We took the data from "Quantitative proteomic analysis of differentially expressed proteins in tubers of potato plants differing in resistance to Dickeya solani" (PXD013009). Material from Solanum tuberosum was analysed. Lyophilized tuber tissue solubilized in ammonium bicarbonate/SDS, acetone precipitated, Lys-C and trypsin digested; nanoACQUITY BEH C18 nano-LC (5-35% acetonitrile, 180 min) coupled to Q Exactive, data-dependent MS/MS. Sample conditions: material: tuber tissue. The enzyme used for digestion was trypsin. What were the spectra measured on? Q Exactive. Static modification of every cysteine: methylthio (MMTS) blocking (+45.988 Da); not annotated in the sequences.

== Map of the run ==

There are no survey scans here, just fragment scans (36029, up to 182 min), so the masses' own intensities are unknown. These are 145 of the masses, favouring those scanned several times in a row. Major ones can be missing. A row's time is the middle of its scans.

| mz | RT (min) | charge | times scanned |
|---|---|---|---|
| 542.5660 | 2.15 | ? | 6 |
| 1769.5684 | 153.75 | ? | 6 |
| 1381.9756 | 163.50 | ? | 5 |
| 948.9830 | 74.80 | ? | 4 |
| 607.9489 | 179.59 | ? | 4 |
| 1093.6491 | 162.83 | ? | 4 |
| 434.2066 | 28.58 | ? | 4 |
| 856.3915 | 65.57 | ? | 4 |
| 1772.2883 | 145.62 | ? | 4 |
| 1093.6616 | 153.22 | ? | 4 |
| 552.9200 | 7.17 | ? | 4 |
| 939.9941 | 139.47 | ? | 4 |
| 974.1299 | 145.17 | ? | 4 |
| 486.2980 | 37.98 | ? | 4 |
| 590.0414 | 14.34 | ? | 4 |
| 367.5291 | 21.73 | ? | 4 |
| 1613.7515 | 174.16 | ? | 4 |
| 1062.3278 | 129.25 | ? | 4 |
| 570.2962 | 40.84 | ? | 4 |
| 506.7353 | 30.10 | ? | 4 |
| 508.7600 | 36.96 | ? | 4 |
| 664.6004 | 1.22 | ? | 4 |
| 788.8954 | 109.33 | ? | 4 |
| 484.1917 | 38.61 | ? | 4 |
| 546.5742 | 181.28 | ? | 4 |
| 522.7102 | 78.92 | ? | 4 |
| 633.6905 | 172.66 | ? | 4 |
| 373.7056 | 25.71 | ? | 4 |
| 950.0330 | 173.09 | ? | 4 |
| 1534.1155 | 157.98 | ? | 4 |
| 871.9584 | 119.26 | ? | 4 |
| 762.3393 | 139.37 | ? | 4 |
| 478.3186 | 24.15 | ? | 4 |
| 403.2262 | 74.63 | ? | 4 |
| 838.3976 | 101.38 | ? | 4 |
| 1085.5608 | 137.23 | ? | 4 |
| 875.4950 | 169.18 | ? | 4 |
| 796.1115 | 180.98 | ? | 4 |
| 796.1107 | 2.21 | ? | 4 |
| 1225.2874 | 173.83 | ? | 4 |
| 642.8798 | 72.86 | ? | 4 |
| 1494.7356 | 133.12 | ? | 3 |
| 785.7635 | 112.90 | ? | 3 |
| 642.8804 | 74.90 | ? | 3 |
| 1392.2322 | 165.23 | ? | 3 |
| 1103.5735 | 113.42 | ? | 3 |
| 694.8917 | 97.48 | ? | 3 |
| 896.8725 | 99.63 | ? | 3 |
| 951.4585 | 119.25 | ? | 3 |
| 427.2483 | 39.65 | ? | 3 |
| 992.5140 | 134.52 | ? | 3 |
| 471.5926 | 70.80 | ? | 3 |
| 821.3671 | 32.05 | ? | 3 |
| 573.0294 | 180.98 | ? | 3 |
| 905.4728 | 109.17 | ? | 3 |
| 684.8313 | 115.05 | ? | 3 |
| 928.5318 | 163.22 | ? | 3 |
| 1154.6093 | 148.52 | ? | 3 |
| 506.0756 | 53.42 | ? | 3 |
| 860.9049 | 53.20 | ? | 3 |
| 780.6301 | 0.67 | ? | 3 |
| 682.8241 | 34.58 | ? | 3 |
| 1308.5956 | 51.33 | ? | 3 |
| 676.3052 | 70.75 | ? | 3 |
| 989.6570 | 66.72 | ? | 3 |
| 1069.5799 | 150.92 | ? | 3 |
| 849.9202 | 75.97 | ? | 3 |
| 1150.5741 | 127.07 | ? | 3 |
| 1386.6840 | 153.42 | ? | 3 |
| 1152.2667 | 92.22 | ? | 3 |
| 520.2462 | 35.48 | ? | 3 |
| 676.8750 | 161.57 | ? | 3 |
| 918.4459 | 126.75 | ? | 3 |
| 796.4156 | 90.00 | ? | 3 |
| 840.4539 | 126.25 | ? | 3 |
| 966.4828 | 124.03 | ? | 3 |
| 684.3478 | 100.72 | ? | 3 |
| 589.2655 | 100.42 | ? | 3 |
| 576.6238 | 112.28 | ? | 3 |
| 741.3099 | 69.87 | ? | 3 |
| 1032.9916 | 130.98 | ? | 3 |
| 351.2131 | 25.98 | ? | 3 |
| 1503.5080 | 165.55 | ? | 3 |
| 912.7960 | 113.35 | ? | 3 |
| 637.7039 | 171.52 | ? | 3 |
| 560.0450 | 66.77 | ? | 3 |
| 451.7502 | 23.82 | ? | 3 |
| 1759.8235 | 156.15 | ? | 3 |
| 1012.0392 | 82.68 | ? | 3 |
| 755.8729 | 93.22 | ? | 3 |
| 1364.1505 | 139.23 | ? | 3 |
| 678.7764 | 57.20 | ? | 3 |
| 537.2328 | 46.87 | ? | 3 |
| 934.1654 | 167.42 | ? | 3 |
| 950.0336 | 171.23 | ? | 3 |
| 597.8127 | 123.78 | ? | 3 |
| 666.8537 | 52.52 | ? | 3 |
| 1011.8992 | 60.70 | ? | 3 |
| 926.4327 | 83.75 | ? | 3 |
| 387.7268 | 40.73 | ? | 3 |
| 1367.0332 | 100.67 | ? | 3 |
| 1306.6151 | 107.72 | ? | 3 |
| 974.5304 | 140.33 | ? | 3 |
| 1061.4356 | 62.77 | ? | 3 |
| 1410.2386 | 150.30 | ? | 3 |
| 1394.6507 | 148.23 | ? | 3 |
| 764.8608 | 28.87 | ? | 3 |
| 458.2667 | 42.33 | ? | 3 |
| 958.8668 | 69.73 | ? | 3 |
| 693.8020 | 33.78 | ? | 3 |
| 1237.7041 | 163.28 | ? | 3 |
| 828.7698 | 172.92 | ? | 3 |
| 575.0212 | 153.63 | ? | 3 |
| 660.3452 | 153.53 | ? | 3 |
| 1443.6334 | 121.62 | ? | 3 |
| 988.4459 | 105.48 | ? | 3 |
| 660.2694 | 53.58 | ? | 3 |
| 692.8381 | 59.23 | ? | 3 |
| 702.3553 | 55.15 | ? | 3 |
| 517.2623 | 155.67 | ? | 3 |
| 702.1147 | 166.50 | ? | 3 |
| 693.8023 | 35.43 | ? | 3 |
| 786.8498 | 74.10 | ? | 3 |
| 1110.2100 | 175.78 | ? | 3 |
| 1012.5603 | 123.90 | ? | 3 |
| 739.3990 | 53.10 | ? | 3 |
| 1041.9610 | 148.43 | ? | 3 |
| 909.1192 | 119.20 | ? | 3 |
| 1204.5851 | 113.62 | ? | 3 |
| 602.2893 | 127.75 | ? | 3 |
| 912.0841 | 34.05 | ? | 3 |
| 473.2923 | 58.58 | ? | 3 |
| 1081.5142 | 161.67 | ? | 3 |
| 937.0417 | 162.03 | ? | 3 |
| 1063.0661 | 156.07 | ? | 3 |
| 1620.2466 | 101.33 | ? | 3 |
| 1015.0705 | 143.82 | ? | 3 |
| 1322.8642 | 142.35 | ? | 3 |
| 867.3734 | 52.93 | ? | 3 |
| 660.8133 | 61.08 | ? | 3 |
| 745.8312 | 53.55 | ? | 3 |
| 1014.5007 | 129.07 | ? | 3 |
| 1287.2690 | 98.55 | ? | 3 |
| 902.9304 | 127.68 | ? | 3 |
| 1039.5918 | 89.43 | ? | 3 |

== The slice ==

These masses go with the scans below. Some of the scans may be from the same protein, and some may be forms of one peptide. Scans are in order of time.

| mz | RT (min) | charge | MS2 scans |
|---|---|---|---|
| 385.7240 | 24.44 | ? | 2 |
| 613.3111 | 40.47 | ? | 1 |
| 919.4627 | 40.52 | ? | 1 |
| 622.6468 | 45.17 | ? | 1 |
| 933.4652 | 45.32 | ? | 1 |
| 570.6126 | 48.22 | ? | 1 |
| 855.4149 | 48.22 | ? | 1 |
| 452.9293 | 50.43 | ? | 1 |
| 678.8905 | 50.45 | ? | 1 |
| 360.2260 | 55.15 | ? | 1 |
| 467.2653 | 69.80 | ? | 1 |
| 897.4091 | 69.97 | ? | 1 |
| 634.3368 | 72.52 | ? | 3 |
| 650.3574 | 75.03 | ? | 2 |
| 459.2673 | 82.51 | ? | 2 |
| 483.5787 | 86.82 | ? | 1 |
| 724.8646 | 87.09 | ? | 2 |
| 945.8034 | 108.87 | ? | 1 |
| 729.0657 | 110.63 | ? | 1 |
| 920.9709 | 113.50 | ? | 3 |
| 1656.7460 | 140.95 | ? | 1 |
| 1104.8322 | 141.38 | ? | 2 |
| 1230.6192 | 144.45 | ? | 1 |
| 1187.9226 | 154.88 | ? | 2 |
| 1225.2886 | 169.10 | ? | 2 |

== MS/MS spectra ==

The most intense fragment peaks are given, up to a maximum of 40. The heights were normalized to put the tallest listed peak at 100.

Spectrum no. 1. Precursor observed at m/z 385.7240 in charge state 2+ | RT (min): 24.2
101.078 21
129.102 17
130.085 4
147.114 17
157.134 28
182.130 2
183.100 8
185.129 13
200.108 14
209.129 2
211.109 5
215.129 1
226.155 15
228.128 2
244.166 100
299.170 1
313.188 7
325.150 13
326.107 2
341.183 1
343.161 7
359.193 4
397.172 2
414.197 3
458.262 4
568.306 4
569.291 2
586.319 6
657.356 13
Match: LAQVDPK, 0.99
Assignments: {"y1-H2O": 129.102, "y1-NH3": 130.085, "y1": 147.114, "a2": 157.134, "b2": 185.129, "y2-H2O": 226.155, "y2": 244.166, "AQV internal": 299.170, "b3": 313.188, "y3-H2O": 341.183, "QVD internal": 343.161, "y3": 359.193, "AQVD internal": 414.197, "y4": 458.262, "y5-H2O": 568.306, "y5-NH3": 569.291, "y5": 586.319, "y6": 657.356}

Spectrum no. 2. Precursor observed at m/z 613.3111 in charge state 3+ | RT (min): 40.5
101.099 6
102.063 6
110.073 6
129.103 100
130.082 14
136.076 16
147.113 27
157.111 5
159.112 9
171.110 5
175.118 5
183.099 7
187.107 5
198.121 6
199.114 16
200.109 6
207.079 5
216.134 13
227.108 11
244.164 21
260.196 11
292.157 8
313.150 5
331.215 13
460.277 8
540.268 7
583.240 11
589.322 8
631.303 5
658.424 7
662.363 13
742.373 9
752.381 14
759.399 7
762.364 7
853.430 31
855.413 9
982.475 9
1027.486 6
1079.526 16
Match: KSVSKDNPETYEEALK, 0.99
Assignments: {"y1-H2O": 129.103, "imm. Y": 136.076, "y1": 147.113, "SV-CO internal": 159.112, "SV internal": 187.107, "b2-H2O": 198.121, "b2": 216.134, "y2": 260.196, "y4": 460.277, "y9++": 540.268, "y5": 589.322, "b7-NH3": 742.373, "y6": 752.381, "b7": 759.399, "y13++": 762.364, "y7": 853.430, "y15++": 855.413, "y8": 982.475, "y9": 1079.526}

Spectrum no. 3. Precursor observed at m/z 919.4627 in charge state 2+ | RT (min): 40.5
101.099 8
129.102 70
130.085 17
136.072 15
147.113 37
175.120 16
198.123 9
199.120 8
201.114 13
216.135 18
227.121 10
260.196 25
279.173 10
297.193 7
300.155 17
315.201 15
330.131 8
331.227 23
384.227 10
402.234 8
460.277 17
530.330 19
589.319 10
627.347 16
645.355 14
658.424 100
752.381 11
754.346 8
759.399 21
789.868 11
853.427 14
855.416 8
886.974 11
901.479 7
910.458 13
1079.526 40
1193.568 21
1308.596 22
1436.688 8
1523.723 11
The same neutral mass as scan 2, at another charge and at about the same time. The peaks in common include that scan's y1, y2, y4, y5, y6, y7, y9 and y15++.
Match: KSVSKDNPETYEEALK, 0.99
Assignments: {"y1-H2O": 129.102, "y1-NH3": 130.085, "y1": 147.113, "b2-H2O": 198.123, "b2": 216.135, "y2": 260.196, "b3-H2O": 297.193, "b3": 315.201, "EEA internal": 330.131, "b4-H2O": 384.227, "b4": 402.234, "y4": 460.277, "b5": 530.330, "y5": 589.319, "b6-H2O": 627.347, "b6": 645.355, "y6": 752.381, "b13++": 754.346, "b7": 759.399, "b14++": 789.868, "y7": 853.427, "y15++": 855.416, "p-H2O++": 910.458, "y9": 1079.526, "y10": 1193.568, "y11": 1308.596, "y12": 1436.688, "y13": 1523.723}

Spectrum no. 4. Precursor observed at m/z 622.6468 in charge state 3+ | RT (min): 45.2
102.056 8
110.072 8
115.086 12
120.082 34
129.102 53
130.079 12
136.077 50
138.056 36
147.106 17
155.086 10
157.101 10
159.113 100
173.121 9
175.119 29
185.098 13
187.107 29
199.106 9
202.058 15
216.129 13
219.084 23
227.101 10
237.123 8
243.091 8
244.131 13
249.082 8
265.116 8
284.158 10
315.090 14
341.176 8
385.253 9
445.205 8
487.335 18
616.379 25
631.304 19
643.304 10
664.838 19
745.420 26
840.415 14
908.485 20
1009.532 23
Match: SVSKDNPETYEEALKR, 0.99
Assignments: {"imm. E": 102.056, "imm. Y": 136.077, "a2": 159.113, "y1": 175.119, "b2": 187.107, "PE-CO internal": 199.106, "PE internal": 227.101, "TY-CO internal": 237.123, "KD internal": 244.131, "TY internal": 265.116, "SKDN internal": 445.205, "y4": 487.335, "y5": 616.379, "b6": 631.304, "y6": 745.420, "y14++": 840.415, "y7": 908.485, "y8": 1009.532}

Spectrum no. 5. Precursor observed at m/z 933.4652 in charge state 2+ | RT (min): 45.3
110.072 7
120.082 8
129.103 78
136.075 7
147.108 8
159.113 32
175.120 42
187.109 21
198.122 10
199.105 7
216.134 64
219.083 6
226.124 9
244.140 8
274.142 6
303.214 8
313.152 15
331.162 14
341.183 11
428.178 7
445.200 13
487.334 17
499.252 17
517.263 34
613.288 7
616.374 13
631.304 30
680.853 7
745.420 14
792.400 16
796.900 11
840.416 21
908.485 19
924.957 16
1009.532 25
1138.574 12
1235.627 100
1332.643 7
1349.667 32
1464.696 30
Same neutral mass as scan 4, in a different charge state and at about the same time. Shared peaks include that scan's b6, y1, y4, y5, y6, y7, y8 and y14++.
Match: SVSKDNPETYEEALKR, 0.99
Assignments: {"imm. Y": 136.075, "a2": 159.113, "y1": 175.120, "b2": 187.109, "SK-H2O internal": 198.122, "SK internal": 216.134, "b3": 274.142, "y2": 303.214, "SKD-H2O internal": 313.152, "SKD internal": 331.162, "y4": 487.334, "b5-H2O": 499.252, "b5": 517.263, "y5": 616.374, "b6": 631.304, "y6": 745.420, "y13++": 796.900, "y14++": 840.416, "y7": 908.485, "p-NH3++": 924.957, "y8": 1009.532, "y9": 1138.574, "y10": 1235.627, "y11-NH3": 1332.643, "y11": 1349.667, "y12": 1464.696}

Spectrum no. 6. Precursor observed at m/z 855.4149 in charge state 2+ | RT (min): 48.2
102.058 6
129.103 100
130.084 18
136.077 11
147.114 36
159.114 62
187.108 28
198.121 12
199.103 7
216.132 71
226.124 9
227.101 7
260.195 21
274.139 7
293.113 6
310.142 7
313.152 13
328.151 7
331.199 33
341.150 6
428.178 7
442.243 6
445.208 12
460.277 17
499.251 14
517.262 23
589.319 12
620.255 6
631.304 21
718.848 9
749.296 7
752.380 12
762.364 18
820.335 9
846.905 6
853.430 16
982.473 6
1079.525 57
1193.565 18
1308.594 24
Relative to scan 3, this peptide measures about 128.10 Da lighter. Shared peaks include that scan's y2, y4, y5, y6, y7, y9, y10 and y11. Moved by the same mass: that scan's b3 to 187.108 (b2 here), b4 to 274.139 (b3 here), b6 to 517.262 (b5 here), b7 to 631.304 (b6 here).
Match: SVSKDNPETYEEALK, 0.99
Assignments: {"y1-H2O": 129.103, "y1-NH3": 130.084, "imm. Y": 136.077, "y1": 147.114, "a2": 159.114, "b2": 187.108, "SK internal": 216.132, "PE internal": 227.101, "y2": 260.195, "b3": 274.139, "YE internal": 293.113, "PET-H2O internal": 310.142, "PET internal": 328.151, "y4": 460.277, "b5-H2O": 499.251, "b5": 517.262, "y5": 589.319, "PETYE internal": 620.255, "b6": 631.304, "y12++": 718.848, "PETYEE internal": 749.296, "y6": 752.380, "y13++": 762.364, "p-NH3++": 846.905, "y7": 853.430, "y8": 982.473, "y9": 1079.525, "y10": 1193.565, "y11": 1308.594}

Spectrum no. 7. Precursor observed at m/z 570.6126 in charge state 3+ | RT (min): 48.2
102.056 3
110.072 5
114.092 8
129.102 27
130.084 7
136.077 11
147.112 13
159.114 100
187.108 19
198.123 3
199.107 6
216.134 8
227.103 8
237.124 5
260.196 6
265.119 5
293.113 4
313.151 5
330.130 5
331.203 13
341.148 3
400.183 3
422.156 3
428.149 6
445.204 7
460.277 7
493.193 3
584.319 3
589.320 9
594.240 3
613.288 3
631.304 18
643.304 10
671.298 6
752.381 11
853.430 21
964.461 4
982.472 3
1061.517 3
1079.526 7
Same neutral mass as scan 6, in a different charge state and at about the same time. The peaks in common include that scan's y1, y2, y4, y5, y6, y7, y8 and y9.
Match: SVSKDNPETYEEALK, 0.99
Assignments: {"imm. E": 102.056, "y1-H2O": 129.102, "y1-NH3": 130.084, "imm. Y": 136.077, "y1": 147.112, "a2": 159.114, "b2": 187.108, "SK-H2O internal": 198.123, "PE-CO internal": 199.107, "SK internal": 216.134, "PE internal": 227.103, "TY-CO internal": 237.124, "y2": 260.196, "TY internal": 265.119, "YE internal": 293.113, "EEA internal": 330.130, "NPE internal": 341.148, "YEE internal": 422.156, "SKDN internal": 445.204, "y4": 460.277, "YEEA internal": 493.193, "y5": 589.320, "b6-H2O": 613.288, "b6": 631.304, "y6": 752.381, "y7": 853.430, "y8-H2O": 964.461, "y8": 982.472, "y9-H2O": 1061.517, "y9": 1079.526}

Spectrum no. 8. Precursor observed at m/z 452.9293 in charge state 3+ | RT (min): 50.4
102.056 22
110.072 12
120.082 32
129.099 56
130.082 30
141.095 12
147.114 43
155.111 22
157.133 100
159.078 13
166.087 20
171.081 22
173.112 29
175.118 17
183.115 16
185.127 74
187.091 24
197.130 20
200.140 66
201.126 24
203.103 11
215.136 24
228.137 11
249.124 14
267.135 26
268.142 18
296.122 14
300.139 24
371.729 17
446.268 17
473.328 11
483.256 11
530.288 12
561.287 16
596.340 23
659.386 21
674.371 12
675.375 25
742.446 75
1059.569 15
Match: IALSTEPAKDALK, 0.90
Assignments: {"imm. E": 102.056, "y1": 147.114, "a2": 157.133, "b2": 185.127, "y7++": 371.729, "y4": 446.268, "PAKDA internal": 483.256, "y10++": 530.288, "PAKDAL internal": 596.340, "y7": 742.446, "y10": 1059.569}

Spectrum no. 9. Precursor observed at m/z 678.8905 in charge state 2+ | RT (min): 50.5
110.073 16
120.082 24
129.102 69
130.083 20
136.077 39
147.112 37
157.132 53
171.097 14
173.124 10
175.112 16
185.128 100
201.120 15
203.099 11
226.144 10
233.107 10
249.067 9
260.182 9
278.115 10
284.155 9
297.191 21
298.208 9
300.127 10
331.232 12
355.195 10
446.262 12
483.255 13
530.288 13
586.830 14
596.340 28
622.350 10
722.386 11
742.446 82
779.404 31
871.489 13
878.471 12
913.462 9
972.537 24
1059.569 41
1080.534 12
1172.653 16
Same neutral mass as scan 8, in a different charge state and at about the same time. The peaks in common include that scan's b2, y1, y4, y7, y10 and y10++.
Match: IALSTEPAKDALK, 0.99
Assignments: {"y1-H2O": 129.102, "y1": 147.112, "a2": 157.132, "b2": 185.128, "PAK internal": 297.191, "y3": 331.232, "y4": 446.262, "PAKDA internal": 483.255, "y10++": 530.288, "y11++": 586.830, "PAKDAL internal": 596.340, "y12++": 622.350, "y7": 742.446, "y8": 871.489, "y9": 972.537, "y10": 1059.569, "y11": 1172.653}

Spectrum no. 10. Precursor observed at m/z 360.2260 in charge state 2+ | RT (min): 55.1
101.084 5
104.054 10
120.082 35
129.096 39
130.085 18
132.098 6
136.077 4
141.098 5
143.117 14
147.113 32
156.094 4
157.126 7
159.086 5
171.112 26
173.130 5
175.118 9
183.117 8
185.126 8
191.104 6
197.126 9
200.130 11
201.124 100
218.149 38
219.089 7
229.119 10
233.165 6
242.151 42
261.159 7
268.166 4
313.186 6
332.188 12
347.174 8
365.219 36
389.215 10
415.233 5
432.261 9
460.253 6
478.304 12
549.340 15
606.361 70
Match: LGALFAK, 0.99
Assignments: {"imm. F": 120.082, "y1-NH3": 130.085, "a2": 143.117, "y1": 147.113, "b2": 171.112, "y2-NH3": 201.124, "y2": 218.149, "LF-CO internal": 233.165, "b3": 242.151, "LF internal": 261.159, "y3": 365.219, "y4": 478.304, "y5": 549.340, "y6": 606.361}

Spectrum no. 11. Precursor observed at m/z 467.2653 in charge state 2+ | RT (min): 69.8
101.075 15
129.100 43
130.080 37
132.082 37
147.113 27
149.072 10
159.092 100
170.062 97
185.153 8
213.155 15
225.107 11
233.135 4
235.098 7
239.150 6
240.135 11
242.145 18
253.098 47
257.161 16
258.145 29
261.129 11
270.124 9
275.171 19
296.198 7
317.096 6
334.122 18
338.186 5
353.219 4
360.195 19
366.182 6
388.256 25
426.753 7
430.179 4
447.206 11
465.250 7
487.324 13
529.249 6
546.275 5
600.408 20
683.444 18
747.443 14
Match: WM(ox)LVIQK, 0.99
Assignments: {"y1": 147.113, "imm. W": 159.092, "y2-H2O": 257.161, "y2-NH3": 258.145, "b2-CH4SO": 270.124, "y2": 275.171, "b2": 334.122, "M(ox)LV internal": 360.195, "y3": 388.256, "b3": 447.206, "y4": 487.324, "b4": 546.275, "y5": 600.408, "y6-CH4SO": 683.444, "y6": 747.443}

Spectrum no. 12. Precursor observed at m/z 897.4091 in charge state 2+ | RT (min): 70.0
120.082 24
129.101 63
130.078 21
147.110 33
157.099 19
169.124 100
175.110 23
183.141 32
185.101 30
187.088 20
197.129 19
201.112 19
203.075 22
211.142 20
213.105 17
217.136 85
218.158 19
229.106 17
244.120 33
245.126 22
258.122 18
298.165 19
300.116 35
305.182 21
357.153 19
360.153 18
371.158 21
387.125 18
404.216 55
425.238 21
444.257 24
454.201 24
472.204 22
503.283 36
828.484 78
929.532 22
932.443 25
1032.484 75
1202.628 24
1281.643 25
Match: IMDSDSIGEDDIVGEAK, 0.90
Assignments: {"y1-H2O": 129.101, "y1": 147.110, "a2": 217.136, "b3": 360.153, "y4": 404.216, "y5": 503.283, "y10": 1032.484}

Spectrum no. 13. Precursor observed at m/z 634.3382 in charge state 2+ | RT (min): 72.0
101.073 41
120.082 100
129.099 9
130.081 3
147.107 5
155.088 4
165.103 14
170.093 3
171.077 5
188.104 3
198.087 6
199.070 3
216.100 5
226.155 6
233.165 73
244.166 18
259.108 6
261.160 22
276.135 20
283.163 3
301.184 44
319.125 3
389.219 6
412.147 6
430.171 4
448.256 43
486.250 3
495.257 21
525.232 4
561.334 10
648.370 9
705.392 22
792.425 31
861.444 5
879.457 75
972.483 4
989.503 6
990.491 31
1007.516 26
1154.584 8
Match: IFQSSGSIFGPK, 0.99
Assignments: {"imm. F": 120.082, "QS-CO internal": 188.104, "QS-H2O internal": 198.087, "QS internal": 216.100, "y2-H2O": 226.155, "a2": 233.165, "y2": 244.166, "b2": 261.160, "FQ internal": 276.135, "y3": 301.184, "SSGS internal": 319.125, "b3": 389.219, "y4": 448.256, "y10-H2O++": 495.257, "y5": 561.334, "y6": 648.370, "y7": 705.392, "y8": 792.425, "y9-H2O": 861.444, "y9": 879.457, "y10-H2O": 989.503, "y10-NH3": 990.491, "y10": 1007.516, "y11": 1154.584}

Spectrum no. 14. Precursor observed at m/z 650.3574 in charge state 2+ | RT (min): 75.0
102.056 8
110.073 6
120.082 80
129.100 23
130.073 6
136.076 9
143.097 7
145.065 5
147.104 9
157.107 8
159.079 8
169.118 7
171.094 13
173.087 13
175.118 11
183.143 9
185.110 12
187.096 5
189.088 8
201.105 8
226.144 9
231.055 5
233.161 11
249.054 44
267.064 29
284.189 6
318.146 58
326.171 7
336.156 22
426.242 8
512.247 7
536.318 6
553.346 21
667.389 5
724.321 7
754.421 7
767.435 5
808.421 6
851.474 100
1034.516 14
Match: TSFIPSNPPALR, 0.99
Assignments: {"imm. F": 120.082, "y1-H2O": 157.107, "y1": 175.118, "b2": 189.088, "b3-H2O": 318.146, "b3": 336.156, "y8++": 426.242, "y5-NH3": 536.318, "y5": 553.346, "y6": 667.389, "y7": 754.421, "y8": 851.474}

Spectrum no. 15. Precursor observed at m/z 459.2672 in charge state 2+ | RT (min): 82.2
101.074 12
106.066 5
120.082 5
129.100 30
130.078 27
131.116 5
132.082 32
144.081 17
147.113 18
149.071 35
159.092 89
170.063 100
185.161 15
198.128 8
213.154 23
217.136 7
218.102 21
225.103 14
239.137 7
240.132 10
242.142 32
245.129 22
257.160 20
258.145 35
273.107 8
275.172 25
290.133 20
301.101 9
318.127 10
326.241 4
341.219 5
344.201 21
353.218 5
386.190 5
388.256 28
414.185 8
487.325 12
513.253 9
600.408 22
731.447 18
Against scan 11, the neutral mass is about 16.00 Da lighter. The peaks in common include that scan's y1, y2, y3, y4 and y5. Moved by the same mass: scan 11's b2 to 318.127, y6 to 731.447.
Match: WMLVIQK, 0.99
Assignments: {"y1": 147.113, "imm. W": 159.092, "y2-H2O": 257.160, "y2-NH3": 258.145, "y2": 275.172, "a2": 290.133, "b2": 318.127, "LVI internal": 326.241, "VIQ internal": 341.219, "MLV internal": 344.201, "y3": 388.256, "y4": 487.325, "y5": 600.408, "y6": 731.447}

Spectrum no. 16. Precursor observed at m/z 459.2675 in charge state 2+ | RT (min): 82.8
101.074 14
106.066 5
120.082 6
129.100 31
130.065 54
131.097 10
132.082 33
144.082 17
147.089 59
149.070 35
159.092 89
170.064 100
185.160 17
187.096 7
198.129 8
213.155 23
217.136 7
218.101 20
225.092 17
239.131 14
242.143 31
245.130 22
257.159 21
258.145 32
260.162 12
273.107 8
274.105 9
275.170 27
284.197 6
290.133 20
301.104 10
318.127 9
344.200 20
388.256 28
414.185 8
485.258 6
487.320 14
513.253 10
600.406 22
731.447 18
Same precursor as scan 15. Recurring here: scan 15's b2, y2, y3, y4, y5 and y6.
Match: WMLVIQK, 0.99
Assignments: {"imm. W": 159.092, "y2-H2O": 257.159, "y2-NH3": 258.145, "y2": 275.170, "a2": 290.133, "b2": 318.127, "MLV internal": 344.200, "y3": 388.256, "y4": 487.320, "y5": 600.406, "y6": 731.447}

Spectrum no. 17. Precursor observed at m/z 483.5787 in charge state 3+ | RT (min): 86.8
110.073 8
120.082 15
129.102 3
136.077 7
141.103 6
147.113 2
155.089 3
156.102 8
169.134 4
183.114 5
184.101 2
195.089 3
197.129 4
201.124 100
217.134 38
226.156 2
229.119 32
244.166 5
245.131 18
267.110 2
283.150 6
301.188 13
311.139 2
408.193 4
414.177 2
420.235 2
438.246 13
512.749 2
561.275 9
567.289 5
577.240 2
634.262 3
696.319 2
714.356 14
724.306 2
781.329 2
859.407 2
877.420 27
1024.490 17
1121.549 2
Match: DIVPFYFEHGPK, 0.99
Assignments: {"imm. H": 110.073, "imm. F": 120.082, "y1-H2O": 129.102, "imm. Y": 136.077, "y1": 147.113, "VP-CO internal": 169.134, "HG internal": 195.089, "VP internal": 197.129, "a2": 201.124, "PF-CO internal": 217.134, "y2-H2O": 226.156, "b2": 229.119, "y2": 244.166, "PF internal": 245.131, "EH internal": 267.110, "y3": 301.188, "FY internal": 311.139, "PFY internal": 408.193, "FEH internal": 414.177, "y4-H2O": 420.235, "y4": 438.246, "y8++": 512.749, "y9++": 561.275, "y5": 567.289, "YFEH internal": 577.240, "y6": 714.356, "y7-H2O": 859.407, "y7": 877.420, "y8": 1024.490, "y9": 1121.549}

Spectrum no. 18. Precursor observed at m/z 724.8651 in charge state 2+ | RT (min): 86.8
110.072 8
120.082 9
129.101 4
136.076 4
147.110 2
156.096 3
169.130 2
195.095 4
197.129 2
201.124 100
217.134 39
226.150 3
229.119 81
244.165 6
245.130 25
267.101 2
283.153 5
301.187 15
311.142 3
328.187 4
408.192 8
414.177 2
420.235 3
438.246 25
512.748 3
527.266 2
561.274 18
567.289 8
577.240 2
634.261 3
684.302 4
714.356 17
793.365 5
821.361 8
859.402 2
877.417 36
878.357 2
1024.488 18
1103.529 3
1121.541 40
The same neutral mass as scan 17, at another charge and at about the same time. Shared peaks include scan 17's y4, y5, y6, y7, y8, y8++, y9 and y9++.
Match: DIVPFYFEHGPK, 0.99
Assignments: {"imm. H": 110.072, "imm. F": 120.082, "y1-H2O": 129.101, "imm. Y": 136.076, "VP internal": 197.129, "a2": 201.124, "PF-CO internal": 217.134, "b2": 229.119, "y2": 244.165, "PF internal": 245.130, "y3": 301.187, "b3": 328.187, "PFY internal": 408.192, "FEH internal": 414.177, "y4-H2O": 420.235, "y4": 438.246, "y8++": 512.748, "y9++": 561.274, "y5": 567.289, "YFEH internal": 577.240, "PFYFE internal": 684.302, "y6": 714.356, "PFYFEH internal": 821.361, "y7-H2O": 859.402, "y7": 877.417, "y8": 1024.488, "y9-H2O": 1103.529, "y9": 1121.541}

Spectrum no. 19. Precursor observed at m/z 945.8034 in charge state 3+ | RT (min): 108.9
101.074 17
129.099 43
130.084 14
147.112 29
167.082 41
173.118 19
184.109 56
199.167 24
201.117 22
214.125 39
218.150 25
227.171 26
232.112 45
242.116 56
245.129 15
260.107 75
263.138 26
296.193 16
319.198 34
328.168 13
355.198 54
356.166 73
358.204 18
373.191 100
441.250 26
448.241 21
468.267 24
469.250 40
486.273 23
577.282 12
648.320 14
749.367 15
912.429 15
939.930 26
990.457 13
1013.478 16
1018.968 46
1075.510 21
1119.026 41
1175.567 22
Match: QMLLLSLGTGTTSEFDKTYTAEETAK, 0.99
Assignments: {"y1-NH3": 130.084, "y1": 147.112, "y2": 218.150, "a2": 232.112, "b2": 260.107, "y3": 319.198, "b3-NH3": 356.166, "b3": 373.191, "y4": 448.241, "b4-H2O": 468.267, "b4-NH3": 469.250, "b4": 486.273, "y5": 577.282, "y6": 648.320, "y7": 749.367, "y8": 912.429, "y17++": 939.930, "y18++": 990.457, "y9": 1013.478, "y19++": 1018.968, "y20++": 1075.510, "y21++": 1119.026, "y22++": 1175.567}

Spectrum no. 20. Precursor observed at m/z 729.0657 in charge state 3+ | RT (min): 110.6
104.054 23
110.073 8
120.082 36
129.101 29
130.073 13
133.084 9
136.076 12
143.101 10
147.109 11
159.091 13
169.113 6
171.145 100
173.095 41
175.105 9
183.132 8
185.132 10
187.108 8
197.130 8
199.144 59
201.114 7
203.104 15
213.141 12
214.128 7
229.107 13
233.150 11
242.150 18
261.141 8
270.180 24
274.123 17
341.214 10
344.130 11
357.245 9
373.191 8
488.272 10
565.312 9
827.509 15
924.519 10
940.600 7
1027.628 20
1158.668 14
Match: VVAAMVNNDLMSLVNTRPLK, 0.90
Assignments: {"imm. M": 104.054, "y1-H2O": 129.101, "b2": 199.144, "VAA internal": 242.150, "b3": 270.180, "AAM internal": 274.123, "b4": 341.214, "y3": 357.245, "VAAM internal": 373.191, "y7": 827.509, "y8": 940.600, "y9": 1027.628, "y10": 1158.668}

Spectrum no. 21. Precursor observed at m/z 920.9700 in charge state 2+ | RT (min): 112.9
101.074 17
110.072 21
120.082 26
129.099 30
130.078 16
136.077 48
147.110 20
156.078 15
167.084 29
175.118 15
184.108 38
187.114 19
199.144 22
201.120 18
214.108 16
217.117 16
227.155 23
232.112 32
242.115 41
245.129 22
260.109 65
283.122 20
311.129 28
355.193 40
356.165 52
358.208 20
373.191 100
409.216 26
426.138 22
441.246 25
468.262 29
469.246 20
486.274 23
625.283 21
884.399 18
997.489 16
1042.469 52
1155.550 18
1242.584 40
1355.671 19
Compared with scan 19, this peptide measures about 994.46 Da lighter. The peaks in common include that scan's b2, b3 and b4.
Match: QMLLLSLGTGTTSEFDK, 0.99
Assignments: {"imm. F": 120.082, "a2": 232.112, "b2": 260.109, "b3-NH3": 356.165, "b3": 373.191, "b4-H2O": 468.262, "b4-NH3": 469.246, "b4": 486.274, "y5": 625.283, "y8": 884.399, "y10": 1042.469, "y11": 1155.550, "y12": 1242.584, "y13": 1355.671}

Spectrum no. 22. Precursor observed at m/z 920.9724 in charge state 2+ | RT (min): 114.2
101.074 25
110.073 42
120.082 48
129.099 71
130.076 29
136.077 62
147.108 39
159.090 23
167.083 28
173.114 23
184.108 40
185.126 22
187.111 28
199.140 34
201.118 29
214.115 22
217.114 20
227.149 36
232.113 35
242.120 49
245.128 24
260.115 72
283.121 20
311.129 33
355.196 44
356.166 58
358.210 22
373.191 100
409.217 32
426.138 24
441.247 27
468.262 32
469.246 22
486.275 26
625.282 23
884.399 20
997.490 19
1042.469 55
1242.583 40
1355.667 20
The same precursor as scan 21. Shared peaks include scan 21's b3, b4, y5, y8, y10, y12 and y13.
Match: QMLLLSLGTGTTSEFDK, 0.90
Assignments: {"imm. F": 120.082, "a2": 232.113, "b3-NH3": 356.166, "b3": 373.191, "b4-H2O": 468.262, "b4-NH3": 469.246, "b4": 486.275, "y5": 625.282, "y8": 884.399, "y10": 1042.469, "y12": 1242.583, "y13": 1355.667}

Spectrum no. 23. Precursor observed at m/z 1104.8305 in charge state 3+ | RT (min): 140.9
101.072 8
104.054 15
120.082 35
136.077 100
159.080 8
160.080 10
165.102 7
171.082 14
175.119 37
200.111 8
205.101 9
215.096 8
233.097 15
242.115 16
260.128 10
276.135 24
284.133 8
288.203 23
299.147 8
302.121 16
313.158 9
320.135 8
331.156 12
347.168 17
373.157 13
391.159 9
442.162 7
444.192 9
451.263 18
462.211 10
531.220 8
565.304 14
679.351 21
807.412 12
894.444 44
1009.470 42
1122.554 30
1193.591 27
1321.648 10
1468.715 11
Match: MTSAASSYMTDYYLSTAFQALDSQNNYLR, 0.99
Assignments: {"imm. Q": 101.072, "imm. M": 104.054, "imm. F": 120.082, "imm. Y": 136.077, "y1": 175.119, "a2": 205.101, "b2": 233.097, "FQ internal": 276.135, "y2": 288.203, "b3-H2O": 302.121, "AFQ internal": 347.168, "b4-H2O": 373.157, "DYY internal": 442.162, "b5-H2O": 444.192, "y3": 451.263, "b6-H2O": 531.220, "y4": 565.304, "y5": 679.351, "y6": 807.412, "y7": 894.444, "y8": 1009.470, "y9": 1122.554, "y10": 1193.591, "y11": 1321.648, "y12": 1468.715}

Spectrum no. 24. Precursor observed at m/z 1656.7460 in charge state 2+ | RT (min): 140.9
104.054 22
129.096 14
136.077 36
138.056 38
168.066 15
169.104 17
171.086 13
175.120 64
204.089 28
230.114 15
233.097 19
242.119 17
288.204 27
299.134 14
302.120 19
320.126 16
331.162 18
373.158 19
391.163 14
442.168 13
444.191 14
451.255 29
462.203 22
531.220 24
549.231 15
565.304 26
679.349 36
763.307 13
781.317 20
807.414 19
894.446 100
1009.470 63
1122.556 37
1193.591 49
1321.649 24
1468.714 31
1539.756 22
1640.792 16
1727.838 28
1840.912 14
Same neutral mass as scan 23, in a different charge state and at about the same time. The peaks in common include that scan's y5, y6, y7, y8, y9, y10, y11 and y12.
Match: MTSAASSYMTDYYLSTAFQALDSQNNYLR, 0.99
Assignments: {"imm. M": 104.054, "imm. Y": 136.077, "y1": 175.120, "SAA internal": 230.114, "b2": 233.097, "y2": 288.204, "b3-H2O": 302.120, "b3": 320.126, "TSAA internal": 331.162, "b4-H2O": 373.158, "b4": 391.163, "b5-H2O": 444.191, "b5": 462.203, "b6-H2O": 531.220, "b6": 549.231, "y4": 565.304, "y5": 679.349, "b8-H2O": 781.317, "y6": 807.414, "y7": 894.446, "y8": 1009.470, "y9": 1122.556, "y10": 1193.591, "y11": 1321.649, "y12": 1468.714, "y13": 1539.756, "y14": 1640.792, "y15": 1727.838, "y16": 1840.912}

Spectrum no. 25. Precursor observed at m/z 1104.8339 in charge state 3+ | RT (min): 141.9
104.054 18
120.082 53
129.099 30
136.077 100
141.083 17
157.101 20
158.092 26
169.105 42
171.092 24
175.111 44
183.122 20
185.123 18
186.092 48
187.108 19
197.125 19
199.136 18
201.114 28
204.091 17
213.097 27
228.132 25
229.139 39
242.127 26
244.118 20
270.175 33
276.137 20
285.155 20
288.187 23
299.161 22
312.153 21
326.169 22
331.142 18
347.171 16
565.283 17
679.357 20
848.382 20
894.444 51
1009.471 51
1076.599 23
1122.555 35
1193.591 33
Same neutral mass as scan 24, in a different charge state. Recurring here: scan 24's y5, y7, y8, y9 and y10.
Match: MTSAASSYMTDYYLSTAFQALDSQNNYLR, 0.60 / something unlisted, 0.40
Assignments: {"imm. M": 104.054, "imm. F": 120.082, "imm. Y": 136.077, "y1-NH3": 158.092, "AFQ internal": 347.171, "y5": 679.357, "y7": 894.444, "y8": 1009.471, "y9": 1122.555, "y10": 1193.591}

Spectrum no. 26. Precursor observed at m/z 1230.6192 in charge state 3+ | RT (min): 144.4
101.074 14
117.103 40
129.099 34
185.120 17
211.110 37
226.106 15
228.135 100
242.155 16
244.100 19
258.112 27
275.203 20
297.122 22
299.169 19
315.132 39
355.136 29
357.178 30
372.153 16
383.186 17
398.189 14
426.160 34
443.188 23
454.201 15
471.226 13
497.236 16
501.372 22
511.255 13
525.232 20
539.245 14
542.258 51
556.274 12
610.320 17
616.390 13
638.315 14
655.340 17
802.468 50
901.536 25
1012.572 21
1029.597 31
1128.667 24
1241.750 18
Match: VQENALTGTTTELDDASEANM(ox)QLLVQVGEDLLKK, 0.90
Assignments: {"b2-NH3": 211.110, "b2": 228.135, "ENA-H2O internal": 297.122, "ENA internal": 315.132, "b3": 357.178, "QEN internal": 372.153, "QENA internal": 443.188, "b4": 471.226, "y4": 501.372, "b5-NH3": 525.232, "b5": 542.258, "b6-NH3": 638.315, "b6": 655.340, "y7": 802.468, "y8": 901.536, "y9-NH3": 1012.572, "y9": 1029.597, "y10": 1128.667, "y11": 1241.750}

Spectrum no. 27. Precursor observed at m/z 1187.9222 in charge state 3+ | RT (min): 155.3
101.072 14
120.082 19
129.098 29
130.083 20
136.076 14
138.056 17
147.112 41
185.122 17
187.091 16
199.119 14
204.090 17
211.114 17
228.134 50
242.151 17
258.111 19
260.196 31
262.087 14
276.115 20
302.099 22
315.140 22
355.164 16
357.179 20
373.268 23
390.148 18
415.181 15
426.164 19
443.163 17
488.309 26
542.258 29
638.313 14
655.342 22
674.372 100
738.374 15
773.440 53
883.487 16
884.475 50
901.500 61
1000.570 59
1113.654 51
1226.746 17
Against scan 26, this peptide measures about 128.09 Da lighter. Recurring here: scan 26's b2, b3, b5 and b6. Shifted by that mass: that scan's y7 to 674.372 (y6 here), y8 to 773.440 (y7 here), y9 to 901.500 (y8 here), y10 to 1000.570 (y9 here), y11 to 1113.654 (y10 here).
Match: VQENALTGTTTELDDASEANM(ox)QLLVQVGEDLLK, 0.90
Assignments: {"imm. Q": 101.072, "y1": 147.112, "b2": 228.134, "QL internal": 242.151, "QE internal": 258.111, "y2": 260.196, "NM(ox) internal": 262.087, "DDA internal": 302.099, "b3": 357.179, "LDDA internal": 415.181, "y4": 488.309, "b5": 542.258, "b6-NH3": 638.313, "b6": 655.342, "y6": 674.372, "b7-H2O": 738.374, "y7": 773.440, "y8-H2O": 883.487, "y8-NH3": 884.475, "y8": 901.500, "y9": 1000.570, "y10": 1113.654, "y11": 1226.746}

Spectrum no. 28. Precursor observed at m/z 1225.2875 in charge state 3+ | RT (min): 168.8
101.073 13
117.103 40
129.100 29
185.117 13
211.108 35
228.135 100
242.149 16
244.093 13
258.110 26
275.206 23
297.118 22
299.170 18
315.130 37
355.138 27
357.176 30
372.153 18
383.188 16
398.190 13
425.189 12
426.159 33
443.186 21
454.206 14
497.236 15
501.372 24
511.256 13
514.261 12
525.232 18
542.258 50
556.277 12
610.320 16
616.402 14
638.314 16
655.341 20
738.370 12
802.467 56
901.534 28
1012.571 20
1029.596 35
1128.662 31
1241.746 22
Relative to scan 26, this peptide measures about 16.00 Da lighter. Shared peaks include that scan's b5, b6, y4, y7, y8, y9, y10 and y11.
Match: VQENALTGTTTELDDASEANMQLLVQVGEDLLKK, 0.90
Assignments: {"b2-NH3": 211.108, "b2": 228.135, "QL internal": 242.149, "EN internal": 244.093, "QE internal": 258.110, "y2": 275.206, "ENA-H2O internal": 297.118, "NAL internal": 299.170, "ENA internal": 315.130, "b3": 357.176, "QEN internal": 372.153, "QENA internal": 443.186, "y4": 501.372, "a5": 514.261, "b5-NH3": 525.232, "b5": 542.258, "y5": 616.402, "b6-NH3": 638.314, "b6": 655.341, "y7": 802.467, "y8": 901.534, "y9-NH3": 1012.571, "y9": 1029.596, "y10": 1128.662, "y11": 1241.746}

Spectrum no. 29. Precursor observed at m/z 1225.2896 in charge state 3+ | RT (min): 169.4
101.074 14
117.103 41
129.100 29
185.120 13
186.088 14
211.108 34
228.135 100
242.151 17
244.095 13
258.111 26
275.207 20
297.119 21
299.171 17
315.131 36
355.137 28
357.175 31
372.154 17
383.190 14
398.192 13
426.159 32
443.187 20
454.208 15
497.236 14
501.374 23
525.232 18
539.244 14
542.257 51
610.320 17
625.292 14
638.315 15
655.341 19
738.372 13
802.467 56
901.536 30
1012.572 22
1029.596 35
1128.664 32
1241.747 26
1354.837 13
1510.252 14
Same precursor as scan 28. The peaks in common include scan 28's b6, y2, y4, y7, y8, y9, y10 and y11.
Match: VQENALTGTTTELDDASEANMQLLVQVGEDLLKK, 0.90
Assignments: {"NA internal": 186.088, "b2-NH3": 211.108, "b2": 228.135, "QL internal": 242.151, "EN internal": 244.095, "y2": 275.207, "ENA-H2O internal": 297.119, "NAL internal": 299.171, "ENA internal": 315.131, "b3": 357.175, "QEN internal": 372.154, "QENA internal": 443.187, "y4": 501.374, "b5-NH3": 525.232, "b5": 542.257, "b6-NH3": 638.315, "b6": 655.341, "b7-H2O": 738.372, "y7": 802.467, "y8": 901.536, "y9-NH3": 1012.572, "y9": 1029.596, "y10": 1128.664, "y11": 1241.747, "y12": 1354.837, "y28++": 1510.252}

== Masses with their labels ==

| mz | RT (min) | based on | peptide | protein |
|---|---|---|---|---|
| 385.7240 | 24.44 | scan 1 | LAQVDPK | Patatin-T5 (P15478) (or a close relative) |
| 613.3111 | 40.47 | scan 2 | KSVSKDNPETYEEALK | Patatin-T5 (P15478) |
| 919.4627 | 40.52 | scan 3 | KSVSKDNPETYEEALK | Patatin-T5 (P15478) |
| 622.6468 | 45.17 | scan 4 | SVSKDNPETYEEALKR | Patatin-T5 (P15478) |
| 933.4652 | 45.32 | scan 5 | SVSKDNPETYEEALKR | Patatin-T5 (P15478) |
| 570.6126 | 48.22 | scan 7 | SVSKDNPETYEEALK | Patatin-T5 (P15478) |
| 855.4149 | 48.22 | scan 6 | SVSKDNPETYEEALK | Patatin-T5 (P15478) |
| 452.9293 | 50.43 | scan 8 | IALSTEPAKDALK | Sec16 Sec23-binding domain-containing protein (A0ABQ7WUE0) |
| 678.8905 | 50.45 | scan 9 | IALSTEPAKDALK | Sec16 Sec23-binding domain-containing protein (A0ABQ7WUE0) |
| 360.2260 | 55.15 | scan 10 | LGALFAK | Sec16 Sec23-binding domain-containing protein (A0ABQ7WUE0) |
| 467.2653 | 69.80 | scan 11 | WM(ox)LVIQK | Patatin-T5 (P15478) |
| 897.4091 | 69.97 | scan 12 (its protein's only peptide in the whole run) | IMDSDSIGEDDIVGEAK | C2 domain-containing protein (A0ABQ7VH83) (rests on one peptide) |
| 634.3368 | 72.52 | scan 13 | IFQSSGSIFGPK | Patatin-T5 (P15478) |
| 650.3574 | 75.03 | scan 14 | TSFIPSNPPALR | Sec16 Sec23-binding domain-containing protein (A0ABQ7WUE0) |
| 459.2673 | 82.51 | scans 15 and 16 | WMLVIQK | Patatin-T5 (P15478) |
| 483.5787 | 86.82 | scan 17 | DIVPFYFEHGPK | Patatin-T5 (P15478) |
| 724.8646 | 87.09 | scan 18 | DIVPFYFEHGPK | Patatin-T5 (P15478) |
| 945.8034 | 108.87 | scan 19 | QMLLLSLGTGTTSEFDKTYTAEETAK | Patatin-T5 (P15478) |
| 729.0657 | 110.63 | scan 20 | VVAAMVNNDLMSLVNTRPLK | Sec16 Sec23-binding domain-containing protein (A0ABQ7WUE0) |
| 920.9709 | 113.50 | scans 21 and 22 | QMLLLSLGTGTTSEFDK | Patatin-T5 (P15478) |
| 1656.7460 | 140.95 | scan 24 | MTSAASSYMTDYYLSTAFQALDSQNNYLR | Patatin-T5 (P15478) |
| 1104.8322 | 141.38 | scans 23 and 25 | MTSAASSYMTDYYLSTAFQALDSQNNYLR | Patatin-T5 (P15478) |
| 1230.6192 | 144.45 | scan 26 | VQENALTGTTTELDDASEANM(ox)QLLVQVGEDLLKK | Patatin-T5 (P15478) |
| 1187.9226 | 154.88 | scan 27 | VQENALTGTTTELDDASEANM(ox)QLLVQVGEDLLK | Patatin-T5 (P15478) |
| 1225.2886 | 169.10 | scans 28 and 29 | VQENALTGTTTELDDASEANMQLLVQVGEDLLKK | Patatin-T5 (P15478) |

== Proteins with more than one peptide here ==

- Scans 1, 2, 3, 4, 5, 6, 7, 11, 13, 15, 16, 17, 18, 19, 21, 22, 23, 24, 26, 27, 28 and 29: 12 peptides of Patatin-T5 (P15478). These scans cover residues 101-124, 235-241, 252-277 and 283-368 of its 386 residues. 1 of the peptides could also come from a close relative. Scan 25 may belong here too.
- Scans 8, 9, 10, 14 and 20: 4 peptides of Sec16 Sec23-binding domain-containing protein (KY290_003952, A0ABQ7WUE0). These scans cover residues 618-637, 775-787, 896-907 and 1057-1063 of its 1125 residues.